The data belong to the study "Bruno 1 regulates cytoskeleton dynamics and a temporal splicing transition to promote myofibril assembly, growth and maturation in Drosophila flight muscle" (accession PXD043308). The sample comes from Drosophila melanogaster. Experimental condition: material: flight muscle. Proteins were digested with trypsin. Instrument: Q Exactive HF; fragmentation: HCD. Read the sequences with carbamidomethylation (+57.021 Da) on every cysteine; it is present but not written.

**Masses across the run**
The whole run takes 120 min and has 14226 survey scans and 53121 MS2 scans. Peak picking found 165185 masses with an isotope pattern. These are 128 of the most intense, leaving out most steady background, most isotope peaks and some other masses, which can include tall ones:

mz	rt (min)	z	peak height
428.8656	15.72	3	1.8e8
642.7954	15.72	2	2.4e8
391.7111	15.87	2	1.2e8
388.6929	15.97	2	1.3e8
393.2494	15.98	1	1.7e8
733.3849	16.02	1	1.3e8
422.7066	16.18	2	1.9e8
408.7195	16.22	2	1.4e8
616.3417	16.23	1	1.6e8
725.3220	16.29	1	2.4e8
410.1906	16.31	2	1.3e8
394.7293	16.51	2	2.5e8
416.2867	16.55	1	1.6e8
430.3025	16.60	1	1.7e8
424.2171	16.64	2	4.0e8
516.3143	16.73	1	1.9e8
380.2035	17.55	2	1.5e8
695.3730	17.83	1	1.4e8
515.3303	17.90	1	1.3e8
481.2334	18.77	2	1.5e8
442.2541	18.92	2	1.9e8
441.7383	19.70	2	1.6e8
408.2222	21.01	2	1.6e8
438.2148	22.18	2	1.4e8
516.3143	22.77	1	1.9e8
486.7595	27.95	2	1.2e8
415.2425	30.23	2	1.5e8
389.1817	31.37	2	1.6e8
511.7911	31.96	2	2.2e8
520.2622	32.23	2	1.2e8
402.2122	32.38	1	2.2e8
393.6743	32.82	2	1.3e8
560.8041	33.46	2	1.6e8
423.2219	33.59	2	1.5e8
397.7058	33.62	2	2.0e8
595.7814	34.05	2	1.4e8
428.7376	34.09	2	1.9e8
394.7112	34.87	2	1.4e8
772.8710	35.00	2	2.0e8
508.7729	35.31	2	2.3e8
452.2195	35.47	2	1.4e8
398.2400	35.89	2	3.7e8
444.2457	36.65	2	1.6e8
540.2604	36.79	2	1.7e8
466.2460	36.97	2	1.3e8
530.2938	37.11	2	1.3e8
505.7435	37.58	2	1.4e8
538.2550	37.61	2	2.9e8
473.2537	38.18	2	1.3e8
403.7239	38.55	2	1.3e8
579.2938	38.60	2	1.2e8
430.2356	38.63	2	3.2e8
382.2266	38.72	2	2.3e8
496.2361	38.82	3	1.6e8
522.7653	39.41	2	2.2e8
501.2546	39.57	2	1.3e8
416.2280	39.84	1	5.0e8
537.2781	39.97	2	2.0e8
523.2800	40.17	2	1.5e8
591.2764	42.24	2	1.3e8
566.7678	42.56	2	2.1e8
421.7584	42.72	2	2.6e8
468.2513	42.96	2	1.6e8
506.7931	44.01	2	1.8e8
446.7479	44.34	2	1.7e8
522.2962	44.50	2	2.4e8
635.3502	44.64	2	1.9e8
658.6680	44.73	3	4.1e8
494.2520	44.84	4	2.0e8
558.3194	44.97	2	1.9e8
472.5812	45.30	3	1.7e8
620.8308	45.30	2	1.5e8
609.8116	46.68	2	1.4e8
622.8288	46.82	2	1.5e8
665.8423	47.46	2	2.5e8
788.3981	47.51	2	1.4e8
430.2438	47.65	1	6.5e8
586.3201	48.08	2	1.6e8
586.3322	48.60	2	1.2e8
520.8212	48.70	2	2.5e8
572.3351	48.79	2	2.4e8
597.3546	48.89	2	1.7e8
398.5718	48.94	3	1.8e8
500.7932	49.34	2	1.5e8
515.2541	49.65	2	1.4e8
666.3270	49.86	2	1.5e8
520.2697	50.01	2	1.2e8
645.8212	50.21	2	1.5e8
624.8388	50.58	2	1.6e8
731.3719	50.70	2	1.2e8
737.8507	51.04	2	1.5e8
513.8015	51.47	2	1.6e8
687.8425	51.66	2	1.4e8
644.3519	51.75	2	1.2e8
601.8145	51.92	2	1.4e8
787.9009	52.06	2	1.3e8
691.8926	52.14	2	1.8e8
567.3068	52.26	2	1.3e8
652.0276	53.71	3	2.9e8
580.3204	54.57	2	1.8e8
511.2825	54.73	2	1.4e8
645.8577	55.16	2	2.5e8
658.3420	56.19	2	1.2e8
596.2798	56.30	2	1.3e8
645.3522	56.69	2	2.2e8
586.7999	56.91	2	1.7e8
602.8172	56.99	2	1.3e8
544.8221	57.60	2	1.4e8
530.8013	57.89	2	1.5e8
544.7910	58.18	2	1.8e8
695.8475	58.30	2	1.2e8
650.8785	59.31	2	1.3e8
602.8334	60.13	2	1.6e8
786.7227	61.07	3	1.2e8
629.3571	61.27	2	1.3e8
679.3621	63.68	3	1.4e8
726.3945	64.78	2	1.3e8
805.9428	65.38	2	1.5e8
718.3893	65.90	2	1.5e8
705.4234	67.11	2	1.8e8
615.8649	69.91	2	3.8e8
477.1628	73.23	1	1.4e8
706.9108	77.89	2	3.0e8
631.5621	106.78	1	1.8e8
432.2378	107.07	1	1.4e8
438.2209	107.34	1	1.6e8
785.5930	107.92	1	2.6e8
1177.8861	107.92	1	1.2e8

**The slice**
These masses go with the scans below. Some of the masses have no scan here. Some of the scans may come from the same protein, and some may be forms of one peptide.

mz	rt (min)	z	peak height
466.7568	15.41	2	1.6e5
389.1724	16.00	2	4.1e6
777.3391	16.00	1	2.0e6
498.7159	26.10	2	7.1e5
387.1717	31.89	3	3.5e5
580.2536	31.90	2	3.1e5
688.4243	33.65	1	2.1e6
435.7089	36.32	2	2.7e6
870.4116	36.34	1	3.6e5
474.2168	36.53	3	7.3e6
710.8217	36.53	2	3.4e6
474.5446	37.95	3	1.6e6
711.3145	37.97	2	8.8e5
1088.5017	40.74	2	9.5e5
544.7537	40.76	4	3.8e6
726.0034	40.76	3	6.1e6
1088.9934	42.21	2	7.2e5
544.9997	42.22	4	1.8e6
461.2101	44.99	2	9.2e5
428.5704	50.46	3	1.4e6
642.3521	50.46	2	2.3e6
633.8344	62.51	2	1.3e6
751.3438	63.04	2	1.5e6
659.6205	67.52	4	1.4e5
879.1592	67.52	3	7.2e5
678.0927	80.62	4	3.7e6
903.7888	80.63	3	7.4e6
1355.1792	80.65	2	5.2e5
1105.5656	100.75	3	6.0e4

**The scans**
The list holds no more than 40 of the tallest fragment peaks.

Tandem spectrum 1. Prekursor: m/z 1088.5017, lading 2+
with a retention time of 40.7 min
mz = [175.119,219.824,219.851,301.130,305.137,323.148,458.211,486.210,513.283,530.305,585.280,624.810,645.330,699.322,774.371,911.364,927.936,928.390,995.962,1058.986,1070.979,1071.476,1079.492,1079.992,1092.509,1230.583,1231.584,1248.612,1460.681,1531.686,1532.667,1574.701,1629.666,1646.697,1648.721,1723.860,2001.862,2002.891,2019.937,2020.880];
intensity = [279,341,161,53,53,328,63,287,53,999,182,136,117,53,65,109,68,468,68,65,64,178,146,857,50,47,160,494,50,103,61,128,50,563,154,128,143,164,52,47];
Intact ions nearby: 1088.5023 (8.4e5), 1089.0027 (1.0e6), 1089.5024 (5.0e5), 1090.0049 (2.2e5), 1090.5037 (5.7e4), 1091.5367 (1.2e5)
Ion assignments:
175.119: y(1)
530.305: y(4)
645.330: y(5)
774.371: y(6)
1248.612: y(10)
624.810: y(10) 2+
995.962: y(17) 2+
323.148: b(3)
486.210: b(4)
585.280: b(5)
699.322: b(6)
928.390: b(9)
1531.686: b(14)
1646.697: b(15)
2001.862: b(18)
513.283: y(4)-NH3
1230.583: y(10)-H2O
1231.584: y(10)-NH3
1574.701: y(14)-NH3
305.137: b(3)-H2O
911.364: b(9)-NH3
1629.666: b(15)-NH3
1079.492: precursor-H2O 2+
1079.992: precursor-NH3 2+
301.130: int. HY
Potential peptides:
- ANHYVNGGDFGNREDQINR - confident
From: Large ribosomal subunit protein uL30 (RpL7, P32100)

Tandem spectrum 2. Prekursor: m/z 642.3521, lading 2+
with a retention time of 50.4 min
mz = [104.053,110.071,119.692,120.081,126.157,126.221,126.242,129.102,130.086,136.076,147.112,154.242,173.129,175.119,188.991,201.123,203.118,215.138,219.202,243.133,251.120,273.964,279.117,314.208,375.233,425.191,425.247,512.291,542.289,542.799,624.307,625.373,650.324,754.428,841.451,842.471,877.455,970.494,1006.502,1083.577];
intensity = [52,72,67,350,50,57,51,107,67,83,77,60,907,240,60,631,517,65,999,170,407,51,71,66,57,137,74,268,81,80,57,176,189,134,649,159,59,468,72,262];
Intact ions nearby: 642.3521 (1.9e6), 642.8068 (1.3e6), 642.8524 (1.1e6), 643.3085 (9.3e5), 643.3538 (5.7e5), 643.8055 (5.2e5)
Ion assignments:
175.119: y(1)
375.233: y(3)
512.291: y(4)
625.373: y(5)
754.428: y(6)
841.451: y(7)
970.494: y(8)
1083.577: y(9)
542.289: y(9) 2+
201.123: b(2)
314.208: b(3)
425.247: b(4)-H2O
173.129: a(2)
215.138: int. LE-CO
243.133: int. LE
110.071: imm. H
Potential peptides:
- SLLESELHTVR - confident
From: Signal recognition particle receptor subunit beta (Q6IDG2)

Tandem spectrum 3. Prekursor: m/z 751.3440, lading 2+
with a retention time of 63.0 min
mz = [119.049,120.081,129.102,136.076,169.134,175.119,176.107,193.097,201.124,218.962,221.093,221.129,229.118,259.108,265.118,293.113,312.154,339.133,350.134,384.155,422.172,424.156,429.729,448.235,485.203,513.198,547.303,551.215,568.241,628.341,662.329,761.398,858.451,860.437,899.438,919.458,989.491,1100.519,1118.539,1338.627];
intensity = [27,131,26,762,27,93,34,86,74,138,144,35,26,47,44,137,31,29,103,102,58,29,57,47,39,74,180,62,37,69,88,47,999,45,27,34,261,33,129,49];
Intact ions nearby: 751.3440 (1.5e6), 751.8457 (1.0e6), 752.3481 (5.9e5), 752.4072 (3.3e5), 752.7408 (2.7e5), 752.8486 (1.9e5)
Ion assignments:
175.119: y(1)
448.235: y(3)
547.303: y(4)
662.329: y(5)
761.398: y(6)
858.451: y(7)
429.729: y(7) 2+
989.491: y(8)
1118.539: y(9)
1338.627: y(11)
221.093: b(2)
384.155: b(3)
513.198: b(4)
1100.519: y(9)-H2O
193.097: a(2)
485.203: a(4)
265.118: int. YE-CO
293.113: int. YE
312.154: int. PVD
350.134: int. GYE
424.156: int. YEM
136.076: imm. Y
Potential peptides:
- YGYEMPVDVLCR - confident
From: Proteasome subunit alpha type-6 (Prosalpha1, Q9XZJ4)

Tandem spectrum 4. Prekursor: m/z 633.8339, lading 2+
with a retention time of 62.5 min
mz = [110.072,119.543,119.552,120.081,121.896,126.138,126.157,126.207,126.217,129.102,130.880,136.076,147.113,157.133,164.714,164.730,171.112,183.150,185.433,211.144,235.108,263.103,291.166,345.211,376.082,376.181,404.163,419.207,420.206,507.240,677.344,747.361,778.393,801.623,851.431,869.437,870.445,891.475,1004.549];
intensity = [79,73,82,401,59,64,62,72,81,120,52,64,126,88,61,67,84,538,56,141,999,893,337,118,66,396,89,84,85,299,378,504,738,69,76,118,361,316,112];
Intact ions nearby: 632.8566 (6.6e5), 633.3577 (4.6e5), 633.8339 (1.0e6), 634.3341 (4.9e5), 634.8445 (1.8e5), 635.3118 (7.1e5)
Ion assignments:
147.113: y(1)
291.166: y(3)
420.206: y(4)
507.240: y(5)
677.344: y(7)
778.393: y(8)
891.475: y(9)
1004.549: y(10)
263.103: b(2)
376.181: b(3)
129.102: y(1)-H2O
235.108: a(2)
171.112: int. GL
120.081: imm. F
Potential peptides:
- DFLLTGLSESGK - confident
From: Signal recognition particle receptor subunit beta (Q6IDG2)

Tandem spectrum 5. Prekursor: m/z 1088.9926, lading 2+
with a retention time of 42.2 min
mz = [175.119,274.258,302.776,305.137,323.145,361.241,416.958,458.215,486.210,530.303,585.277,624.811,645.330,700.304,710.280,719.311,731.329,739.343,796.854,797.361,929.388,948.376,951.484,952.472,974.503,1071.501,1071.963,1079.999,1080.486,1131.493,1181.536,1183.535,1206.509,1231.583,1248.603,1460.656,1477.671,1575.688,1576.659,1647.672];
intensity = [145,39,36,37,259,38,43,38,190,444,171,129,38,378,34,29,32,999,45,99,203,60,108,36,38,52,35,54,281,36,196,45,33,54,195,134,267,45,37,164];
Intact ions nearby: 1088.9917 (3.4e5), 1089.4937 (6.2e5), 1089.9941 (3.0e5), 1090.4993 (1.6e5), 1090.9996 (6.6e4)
Relative to scan 1, the neutral mass is about 0.98 Da heavier. The peaks in common include that scan's b(3), b(4), b(5), y(1), y(4), y(5), y(10) and y(10) 2+. Shifted by that mass: scan 1's b(6) to 700.304, b(15) to 1647.672.
Ion assignments:
175.119: y(1)
530.303: y(4)
645.330: y(5)
1248.603: y(10)
624.811: y(10) 2+
1477.671: y(13)
739.343: y(13) 2+
796.854: y(14) 2+
323.145: b(3)
486.210: b(4)
585.277: b(5)
700.304: b(6)
1647.672: b(15)
1231.583: y(10)-NH3
1460.656: y(13)-NH3
1575.688: y(14)-NH3
305.137: b(3)-H2O
458.215: a(4)
1080.486: precursor-NH3 2+
Potential peptides:
- ANHYVN(deam)GGDFGNREDQINR - probable
From: Large ribosomal subunit protein uL30 (RpL7, P32100)

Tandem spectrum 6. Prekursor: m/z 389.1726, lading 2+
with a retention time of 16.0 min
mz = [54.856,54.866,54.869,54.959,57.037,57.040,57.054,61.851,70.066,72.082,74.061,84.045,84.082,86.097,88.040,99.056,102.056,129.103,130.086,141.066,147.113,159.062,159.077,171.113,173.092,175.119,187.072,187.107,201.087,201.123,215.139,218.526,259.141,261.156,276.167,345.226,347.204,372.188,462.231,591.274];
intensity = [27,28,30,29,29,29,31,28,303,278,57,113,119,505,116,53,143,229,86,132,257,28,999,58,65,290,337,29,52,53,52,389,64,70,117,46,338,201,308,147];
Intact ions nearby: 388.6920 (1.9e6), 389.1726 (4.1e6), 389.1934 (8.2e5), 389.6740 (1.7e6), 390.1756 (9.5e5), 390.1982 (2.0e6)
Ion assignments:
175.119: y(1)
276.167: y(2)
347.204: y(3)
462.231: y(4)
591.274: y(5)
187.072: b(2)
259.141: y(2)-NH3
88.040: a(1)
159.077: a(2)
173.092: int. AT
201.087: int. AE
74.061: imm. T
84.045: imm. E-H2O
102.056: imm. E
Potential peptides:
- DAEDATR - confident
From: RNA-binding protein 1 (Rbp1, Q02427)

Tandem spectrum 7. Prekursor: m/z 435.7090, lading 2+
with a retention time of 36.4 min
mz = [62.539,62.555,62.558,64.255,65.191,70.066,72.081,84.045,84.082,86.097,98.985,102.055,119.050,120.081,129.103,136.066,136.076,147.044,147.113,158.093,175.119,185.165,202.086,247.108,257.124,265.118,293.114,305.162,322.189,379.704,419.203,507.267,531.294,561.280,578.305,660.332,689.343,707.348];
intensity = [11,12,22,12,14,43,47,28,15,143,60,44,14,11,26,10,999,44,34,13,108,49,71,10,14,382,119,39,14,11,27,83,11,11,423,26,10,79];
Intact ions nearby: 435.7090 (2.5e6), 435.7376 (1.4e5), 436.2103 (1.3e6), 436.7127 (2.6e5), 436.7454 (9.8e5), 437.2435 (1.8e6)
Ion assignments:
175.119: y(1)
322.189: y(2)
507.267: y(4)
578.305: y(5)
707.348: y(6)
293.114: b(2)
158.093: y(1)-NH3
305.162: y(2)-NH3
419.203: y(3)-NH3
561.280: y(5)-NH3
689.343: y(6)-H2O
265.118: a(2)
257.124: int. AAN
84.045: imm. E-H2O
102.055: imm. E
120.081: imm. F
136.076: imm. Y
Potential peptides:
- YEAANFR - confident
From: Proteasome subunit alpha type-6 (Prosalpha1, Q9XZJ4)

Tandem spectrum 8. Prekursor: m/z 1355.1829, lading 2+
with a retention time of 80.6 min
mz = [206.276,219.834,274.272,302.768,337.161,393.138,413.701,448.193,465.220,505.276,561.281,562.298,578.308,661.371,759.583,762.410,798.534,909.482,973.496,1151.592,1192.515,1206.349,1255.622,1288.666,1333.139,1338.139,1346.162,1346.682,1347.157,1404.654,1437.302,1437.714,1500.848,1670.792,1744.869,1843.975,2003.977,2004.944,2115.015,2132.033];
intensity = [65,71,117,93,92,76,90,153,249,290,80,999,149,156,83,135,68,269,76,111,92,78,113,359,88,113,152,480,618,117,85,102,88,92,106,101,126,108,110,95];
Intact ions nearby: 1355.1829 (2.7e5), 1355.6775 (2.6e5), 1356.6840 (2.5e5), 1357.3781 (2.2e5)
Ion assignments:
505.276: y(4)
562.298: y(5)
661.371: y(6)
762.410: y(7)
909.482: y(8)
1151.592: y(10)
1288.666: y(11)
1500.848: y(13)
1744.869: y(15)
1843.975: y(16)
2003.977: y(17)
2132.033: y(18)
1255.622: y(21) 2+
337.161: b(3)
465.220: b(4)
578.308: b(5)
2115.015: y(18)-NH3
448.193: b(4)-NH3
561.281: b(5)-NH3
1192.515: b(10)-NH3
1404.654: b(12)-NH3
1670.792: b(14)-NH3
1346.162: precursor-H2O 2+
1346.682: precursor-NH3 2+
Potential peptides:
- QAHQIQCVEDLVHEIFTVGPNFK - confident
From: Large ribosomal subunit protein uL30 (RpL7, P32100)

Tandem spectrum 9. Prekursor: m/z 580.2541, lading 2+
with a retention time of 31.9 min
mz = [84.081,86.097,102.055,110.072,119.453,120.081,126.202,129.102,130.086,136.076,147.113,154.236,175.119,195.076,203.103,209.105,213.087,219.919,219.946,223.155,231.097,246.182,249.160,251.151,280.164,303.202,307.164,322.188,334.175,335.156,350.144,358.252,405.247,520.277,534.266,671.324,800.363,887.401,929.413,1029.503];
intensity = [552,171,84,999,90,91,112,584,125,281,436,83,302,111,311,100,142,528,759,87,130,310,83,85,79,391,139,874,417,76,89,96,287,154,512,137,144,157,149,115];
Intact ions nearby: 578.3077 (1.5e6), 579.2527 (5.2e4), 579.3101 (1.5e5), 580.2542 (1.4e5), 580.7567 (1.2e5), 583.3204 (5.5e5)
Ion assignments:
175.119: y(1)
322.188: y(2)
534.266: y(4)
671.324: y(5)
800.363: y(6)
929.413: y(7)
231.097: b(2)
213.087: b(2)-H2O
203.103: a(2)
350.144: int. HPD
102.055: imm. E
110.072: imm. H
120.081: imm. F
Potential peptides:
- TEEEHPDFR - confident
From: Coiled-coil domain-containing protein 25 (CG4593, Q8SYD7)

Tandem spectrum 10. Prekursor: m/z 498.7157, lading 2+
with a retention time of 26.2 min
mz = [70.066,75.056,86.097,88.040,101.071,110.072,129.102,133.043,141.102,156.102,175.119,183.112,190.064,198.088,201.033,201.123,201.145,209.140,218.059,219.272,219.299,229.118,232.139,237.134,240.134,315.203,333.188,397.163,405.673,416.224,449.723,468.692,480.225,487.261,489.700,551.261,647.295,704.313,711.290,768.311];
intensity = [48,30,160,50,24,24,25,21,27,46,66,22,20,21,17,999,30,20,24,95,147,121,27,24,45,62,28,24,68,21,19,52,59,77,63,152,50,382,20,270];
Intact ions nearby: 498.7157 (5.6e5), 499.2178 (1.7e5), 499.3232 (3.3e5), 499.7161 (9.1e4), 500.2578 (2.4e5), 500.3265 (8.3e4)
Ion assignments:
175.119: y(1)
232.139: y(2)
333.188: y(3)
480.225: y(4)
551.261: y(5)
711.290: y(6)
768.311: y(7)
229.118: b(2)
416.224: y(4)-CH4SO
487.261: y(5)-CH4SO
647.295: y(6)-CH4SO
704.313: y(7)-CH4SO
88.040: a(1)
201.123: a(2)
190.064: int. GC-CO
218.059: int. GC
86.097: imm. L/I
133.043: imm. C(cam)
Potential peptides:
- DIGCAM(ox)TGR - confident
From: Proteasome subunit alpha type-6 (Prosalpha1, Q9XZJ4)

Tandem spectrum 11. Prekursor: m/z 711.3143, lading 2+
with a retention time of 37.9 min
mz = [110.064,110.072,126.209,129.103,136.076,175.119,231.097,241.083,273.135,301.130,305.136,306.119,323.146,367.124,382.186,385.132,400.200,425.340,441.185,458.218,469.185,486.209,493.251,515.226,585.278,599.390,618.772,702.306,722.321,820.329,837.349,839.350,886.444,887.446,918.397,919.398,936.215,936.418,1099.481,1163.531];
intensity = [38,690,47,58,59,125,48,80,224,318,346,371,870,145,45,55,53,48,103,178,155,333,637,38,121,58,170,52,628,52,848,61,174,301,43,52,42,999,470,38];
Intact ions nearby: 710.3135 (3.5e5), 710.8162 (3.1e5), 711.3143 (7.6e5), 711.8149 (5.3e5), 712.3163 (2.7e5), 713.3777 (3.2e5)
Compared with scan 5, the neutral mass is about 755.36 Da lighter. Recurring here: that scan's b(3), b(4), b(5) and y(1). Moved by the same mass: that scan's y(10) to 493.251 (y(4) here), y(13) to 722.321 (y(7) here).
Ion assignments:
175.119: y(1)
493.251: y(4)
722.321: y(7)
837.349: y(8)
936.418: y(9)
1099.481: y(10)
618.772: y(11) 2+
323.146: b(3)
486.209: b(4)
585.278: b(5)
820.329: y(8)-NH3
919.398: y(9)-NH3
305.136: b(3)-H2O
306.119: b(3)-NH3
469.185: b(4)-NH3
702.306: precursor-H2O 2+
273.135: int. HY-CO
301.130: int. HY
400.200: int. HYV
515.226: int. HYVN(deam)
110.072: imm. H
136.076: imm. Y
Potential peptides:
- ANHYVN(deam)GGDFGNR - confident
From: Large ribosomal subunit protein uL30 (RpL7, P32100)

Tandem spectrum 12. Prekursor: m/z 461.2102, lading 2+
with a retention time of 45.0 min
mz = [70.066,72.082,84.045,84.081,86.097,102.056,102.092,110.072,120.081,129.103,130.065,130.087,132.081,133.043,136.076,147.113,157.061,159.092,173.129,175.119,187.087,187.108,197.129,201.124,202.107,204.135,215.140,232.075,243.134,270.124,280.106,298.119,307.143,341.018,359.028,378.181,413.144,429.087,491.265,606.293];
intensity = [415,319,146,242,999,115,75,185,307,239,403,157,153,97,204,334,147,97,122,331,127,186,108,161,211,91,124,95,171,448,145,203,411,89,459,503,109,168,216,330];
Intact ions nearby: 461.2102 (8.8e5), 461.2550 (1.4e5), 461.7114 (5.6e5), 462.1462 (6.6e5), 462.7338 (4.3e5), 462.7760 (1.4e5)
Ion assignments:
147.113: y(1)
307.143: y(2)
378.181: y(3)
491.265: y(4)
606.293: y(5)
129.103: y(1)-H2O
130.087: y(1)-NH3
298.119: b(2)-H2O
413.144: b(3)-H2O
102.056: a(1)
84.045: imm. E-H2O
84.081: imm. K-NH3
86.097: imm. L/I
133.043: imm. C(cam)
159.092: imm. W
Potential peptides:
- EWDLACK - confident
From: RNA-binding protein 1 (Rbp1, Q02427)

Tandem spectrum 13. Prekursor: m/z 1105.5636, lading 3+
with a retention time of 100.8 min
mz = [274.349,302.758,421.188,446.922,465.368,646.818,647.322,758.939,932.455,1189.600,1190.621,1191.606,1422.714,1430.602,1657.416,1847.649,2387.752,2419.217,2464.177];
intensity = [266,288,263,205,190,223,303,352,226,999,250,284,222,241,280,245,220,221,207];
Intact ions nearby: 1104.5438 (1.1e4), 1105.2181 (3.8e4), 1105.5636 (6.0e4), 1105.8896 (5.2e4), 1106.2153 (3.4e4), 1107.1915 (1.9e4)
Ion assignments:
421.188: y(3)
1189.600: y(10)
1191.606: y(21) 2+
932.455: b(8)
1422.714: b(12)
646.818: b(11)-NH3 2+
647.322: b(11)-NH3 2+ isotope
Potential peptides:
- DIRDVADFLYTILSDSATQPCSVLVLCNK as its M+1 isotope - possible
From: Signal recognition particle receptor subunit beta (Q6IDG2), if the peptide is right

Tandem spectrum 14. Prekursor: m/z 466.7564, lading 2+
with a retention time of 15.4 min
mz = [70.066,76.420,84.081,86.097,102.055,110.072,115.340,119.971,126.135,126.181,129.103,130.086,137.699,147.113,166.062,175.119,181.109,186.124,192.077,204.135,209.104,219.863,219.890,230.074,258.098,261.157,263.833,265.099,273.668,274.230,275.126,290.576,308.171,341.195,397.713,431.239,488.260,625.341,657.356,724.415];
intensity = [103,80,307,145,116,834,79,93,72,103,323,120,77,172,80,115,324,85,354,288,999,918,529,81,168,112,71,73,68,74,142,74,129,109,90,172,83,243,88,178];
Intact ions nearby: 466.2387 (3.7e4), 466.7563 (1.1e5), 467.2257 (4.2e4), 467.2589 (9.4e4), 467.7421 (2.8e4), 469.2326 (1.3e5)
Ion assignments:
147.113: y(1)
204.135: y(2)
341.195: y(3)
625.341: y(6)
724.415: y(7)
431.239: y(8) 2+
209.104: b(2)
308.171: b(3)
129.103: y(1)-H2O
130.086: y(1)-NH3
186.124: y(2)-H2O
181.109: a(2)
84.081: imm. K-NH3
110.072: imm. H
Potential peptides:
- AHVANVHGK - confident
From: RING-type E3 ubiquitin transferase (CG11414, Q8IGT4)

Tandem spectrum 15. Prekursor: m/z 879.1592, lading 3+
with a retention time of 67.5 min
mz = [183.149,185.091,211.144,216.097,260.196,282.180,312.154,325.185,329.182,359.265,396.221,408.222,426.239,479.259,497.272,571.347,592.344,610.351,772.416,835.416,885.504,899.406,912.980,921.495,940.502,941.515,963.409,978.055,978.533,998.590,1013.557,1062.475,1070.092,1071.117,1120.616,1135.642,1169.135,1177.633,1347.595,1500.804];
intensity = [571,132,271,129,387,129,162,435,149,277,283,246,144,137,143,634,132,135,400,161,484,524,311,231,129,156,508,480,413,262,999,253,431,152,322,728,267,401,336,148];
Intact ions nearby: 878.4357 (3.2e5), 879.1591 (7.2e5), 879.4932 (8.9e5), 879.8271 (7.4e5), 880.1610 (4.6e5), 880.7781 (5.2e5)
Ion assignments:
260.196: y(2)
359.265: y(3)
571.347: y(5)
772.416: y(7)
885.504: y(8)
998.590: y(9)
921.495: y(16) 2+
978.055: y(17) 2+
1013.557: y(18) 2+
1070.092: y(19) 2+
1120.616: y(20) 2+
1177.633: y(21) 2+
282.180: b(3)
396.221: b(4)
497.272: b(5)
610.351: b(6)
1135.642: b(11)
1500.804: b(14)
912.980: y(16)-NH3 2+
1169.135: y(21)-NH3 2+
479.259: b(5)-H2O
592.344: b(6)-H2O
183.149: int. PI-CO
211.144: int. PI
216.097: int. NT
312.154: int. PDV
325.185: int. PIN
329.182: int. INT
Potential peptides:
- APINTLALQNVDHLHILSNPDVLK - confident
From: LP10114p (CG18858-RA, C3KGK6)

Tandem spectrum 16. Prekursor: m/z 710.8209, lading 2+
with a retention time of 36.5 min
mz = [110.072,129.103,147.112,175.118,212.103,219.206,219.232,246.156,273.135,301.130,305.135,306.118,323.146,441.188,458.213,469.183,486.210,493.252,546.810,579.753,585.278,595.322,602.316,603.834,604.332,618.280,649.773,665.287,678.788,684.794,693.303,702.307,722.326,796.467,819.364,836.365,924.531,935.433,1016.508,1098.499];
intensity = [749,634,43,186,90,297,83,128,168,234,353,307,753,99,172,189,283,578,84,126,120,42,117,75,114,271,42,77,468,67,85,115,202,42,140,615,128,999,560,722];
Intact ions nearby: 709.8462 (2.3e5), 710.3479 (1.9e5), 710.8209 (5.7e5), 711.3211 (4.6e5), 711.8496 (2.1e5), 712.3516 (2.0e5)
Relative to scan 11, the neutral mass is about 0.99 Da lighter. The peaks in common include that scan's b(3), b(4), b(5), y(1), y(4) and y(7). Shifted by that mass, divided by the ion's charge: that scan's y(8) to 836.365, y(9) to 935.433, y(10) to 1098.499, y(11) 2+ to 618.280.
Ion assignments:
175.118: y(1)
493.252: y(4)
722.326: y(7)
836.365: y(8)
935.433: y(9)
1098.499: y(10)
618.280: y(11) 2+
323.146: b(3)
486.210: b(4)
585.278: b(5)
305.135: b(3)-H2O
306.118: b(3)-NH3
469.183: b(4)-NH3
458.213: a(4)
702.307: precursor-NH3 2+
273.135: int. HY-CO
301.130: int. HY
110.072: imm. H
Potential peptides:
- ANHYVNGGDFGNR - confident
From: Large ribosomal subunit protein uL30 (RpL7, P32100)

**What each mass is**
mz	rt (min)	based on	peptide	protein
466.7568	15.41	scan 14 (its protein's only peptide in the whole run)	AHVANVHGK	RING-type E3 ubiquitin transferase (Q8IGT4) (rests on one peptide)
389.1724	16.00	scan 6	DAEDATR	Rbp1
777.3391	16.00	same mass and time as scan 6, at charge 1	DAEDATR	Rbp1
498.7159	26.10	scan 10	DIGCAM(ox)TGR	Prosalpha1
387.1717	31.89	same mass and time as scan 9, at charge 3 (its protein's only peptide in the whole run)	TEEEHPDFR	Coiled-coil domain-containing protein 25 (Q8SYD7) (rests on one peptide)
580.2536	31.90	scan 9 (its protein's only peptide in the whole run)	TEEEHPDFR	Coiled-coil domain-containing protein 25 (Q8SYD7) (rests on one peptide)
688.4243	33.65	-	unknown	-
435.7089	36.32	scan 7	YEAANFR	Prosalpha1
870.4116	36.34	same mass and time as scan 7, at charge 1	YEAANFR	Prosalpha1
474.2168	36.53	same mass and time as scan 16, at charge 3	ANHYVNGGDFGNR	RpL7
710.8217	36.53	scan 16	ANHYVNGGDFGNR	RpL7
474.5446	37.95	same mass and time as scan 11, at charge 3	ANHYVN(deam)GGDFGNR	RpL7
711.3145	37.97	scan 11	ANHYVN(deam)GGDFGNR	RpL7
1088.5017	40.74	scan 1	ANHYVNGGDFGNREDQINR	RpL7
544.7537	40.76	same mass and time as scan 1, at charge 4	ANHYVNGGDFGNREDQINR	RpL7
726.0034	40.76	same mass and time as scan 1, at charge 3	ANHYVNGGDFGNREDQINR	RpL7
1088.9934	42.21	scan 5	ANHYVN(deam)GGDFGNREDQINR	RpL7
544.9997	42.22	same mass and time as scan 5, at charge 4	ANHYVN(deam)GGDFGNREDQINR	RpL7
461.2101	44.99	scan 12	EWDLACK	Rbp1
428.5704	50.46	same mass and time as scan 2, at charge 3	SLLESELHTVR	Signal recognition particle receptor subunit beta (Q6IDG2)
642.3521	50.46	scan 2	SLLESELHTVR	Signal recognition particle receptor subunit beta (Q6IDG2)
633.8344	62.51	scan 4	DFLLTGLSESGK	Signal recognition particle receptor subunit beta (Q6IDG2)
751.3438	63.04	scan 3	YGYEMPVDVLCR	Prosalpha1
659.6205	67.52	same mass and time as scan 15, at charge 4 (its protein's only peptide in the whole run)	APINTLALQNVDHLHILSNPDVLK	LP10114p (C3KGK6) (rests on one peptide)
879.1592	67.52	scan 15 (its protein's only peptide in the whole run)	APINTLALQNVDHLHILSNPDVLK	LP10114p (C3KGK6) (rests on one peptide)
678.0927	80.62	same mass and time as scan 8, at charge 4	QAHQIQCVEDLVHEIFTVGPNFK	RpL7
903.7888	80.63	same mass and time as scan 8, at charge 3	QAHQIQCVEDLVHEIFTVGPNFK	RpL7
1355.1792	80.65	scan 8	QAHQIQCVEDLVHEIFTVGPNFK	RpL7
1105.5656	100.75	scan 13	DIRDVADFLYTILSDSATQPCSVLVLCNK as its M+1 isotope (uncertain)	Signal recognition particle receptor subunit beta (Q6IDG2), if the peptide is right

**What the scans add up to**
- Scans 1, 5, 8, 11 and 16: 3 peptides of Large ribosomal subunit protein uL30 (RpL7, P32100). These scans cover residues 184-206 and 228-246 of its 252 residues.
- Scans 2 and 4: 2 peptides of Signal recognition particle receptor subunit beta (Q6IDG2). These scans cover residues 74-85 and 198-208 of its 268 residues. Scan 13 may belong here too.
- Scans 3, 7 and 10: 3 peptides of Proteasome subunit alpha type-6 (Prosalpha1, Q9XZJ4). These scans cover residues 75-83, 96-102 and 105-116 of its 244 residues.
- Scans 6 and 12: 2 peptides of RNA-binding protein 1 (Rbp1, Q02427). These scans cover residues 6-12 and 59-65 of its 144 residues.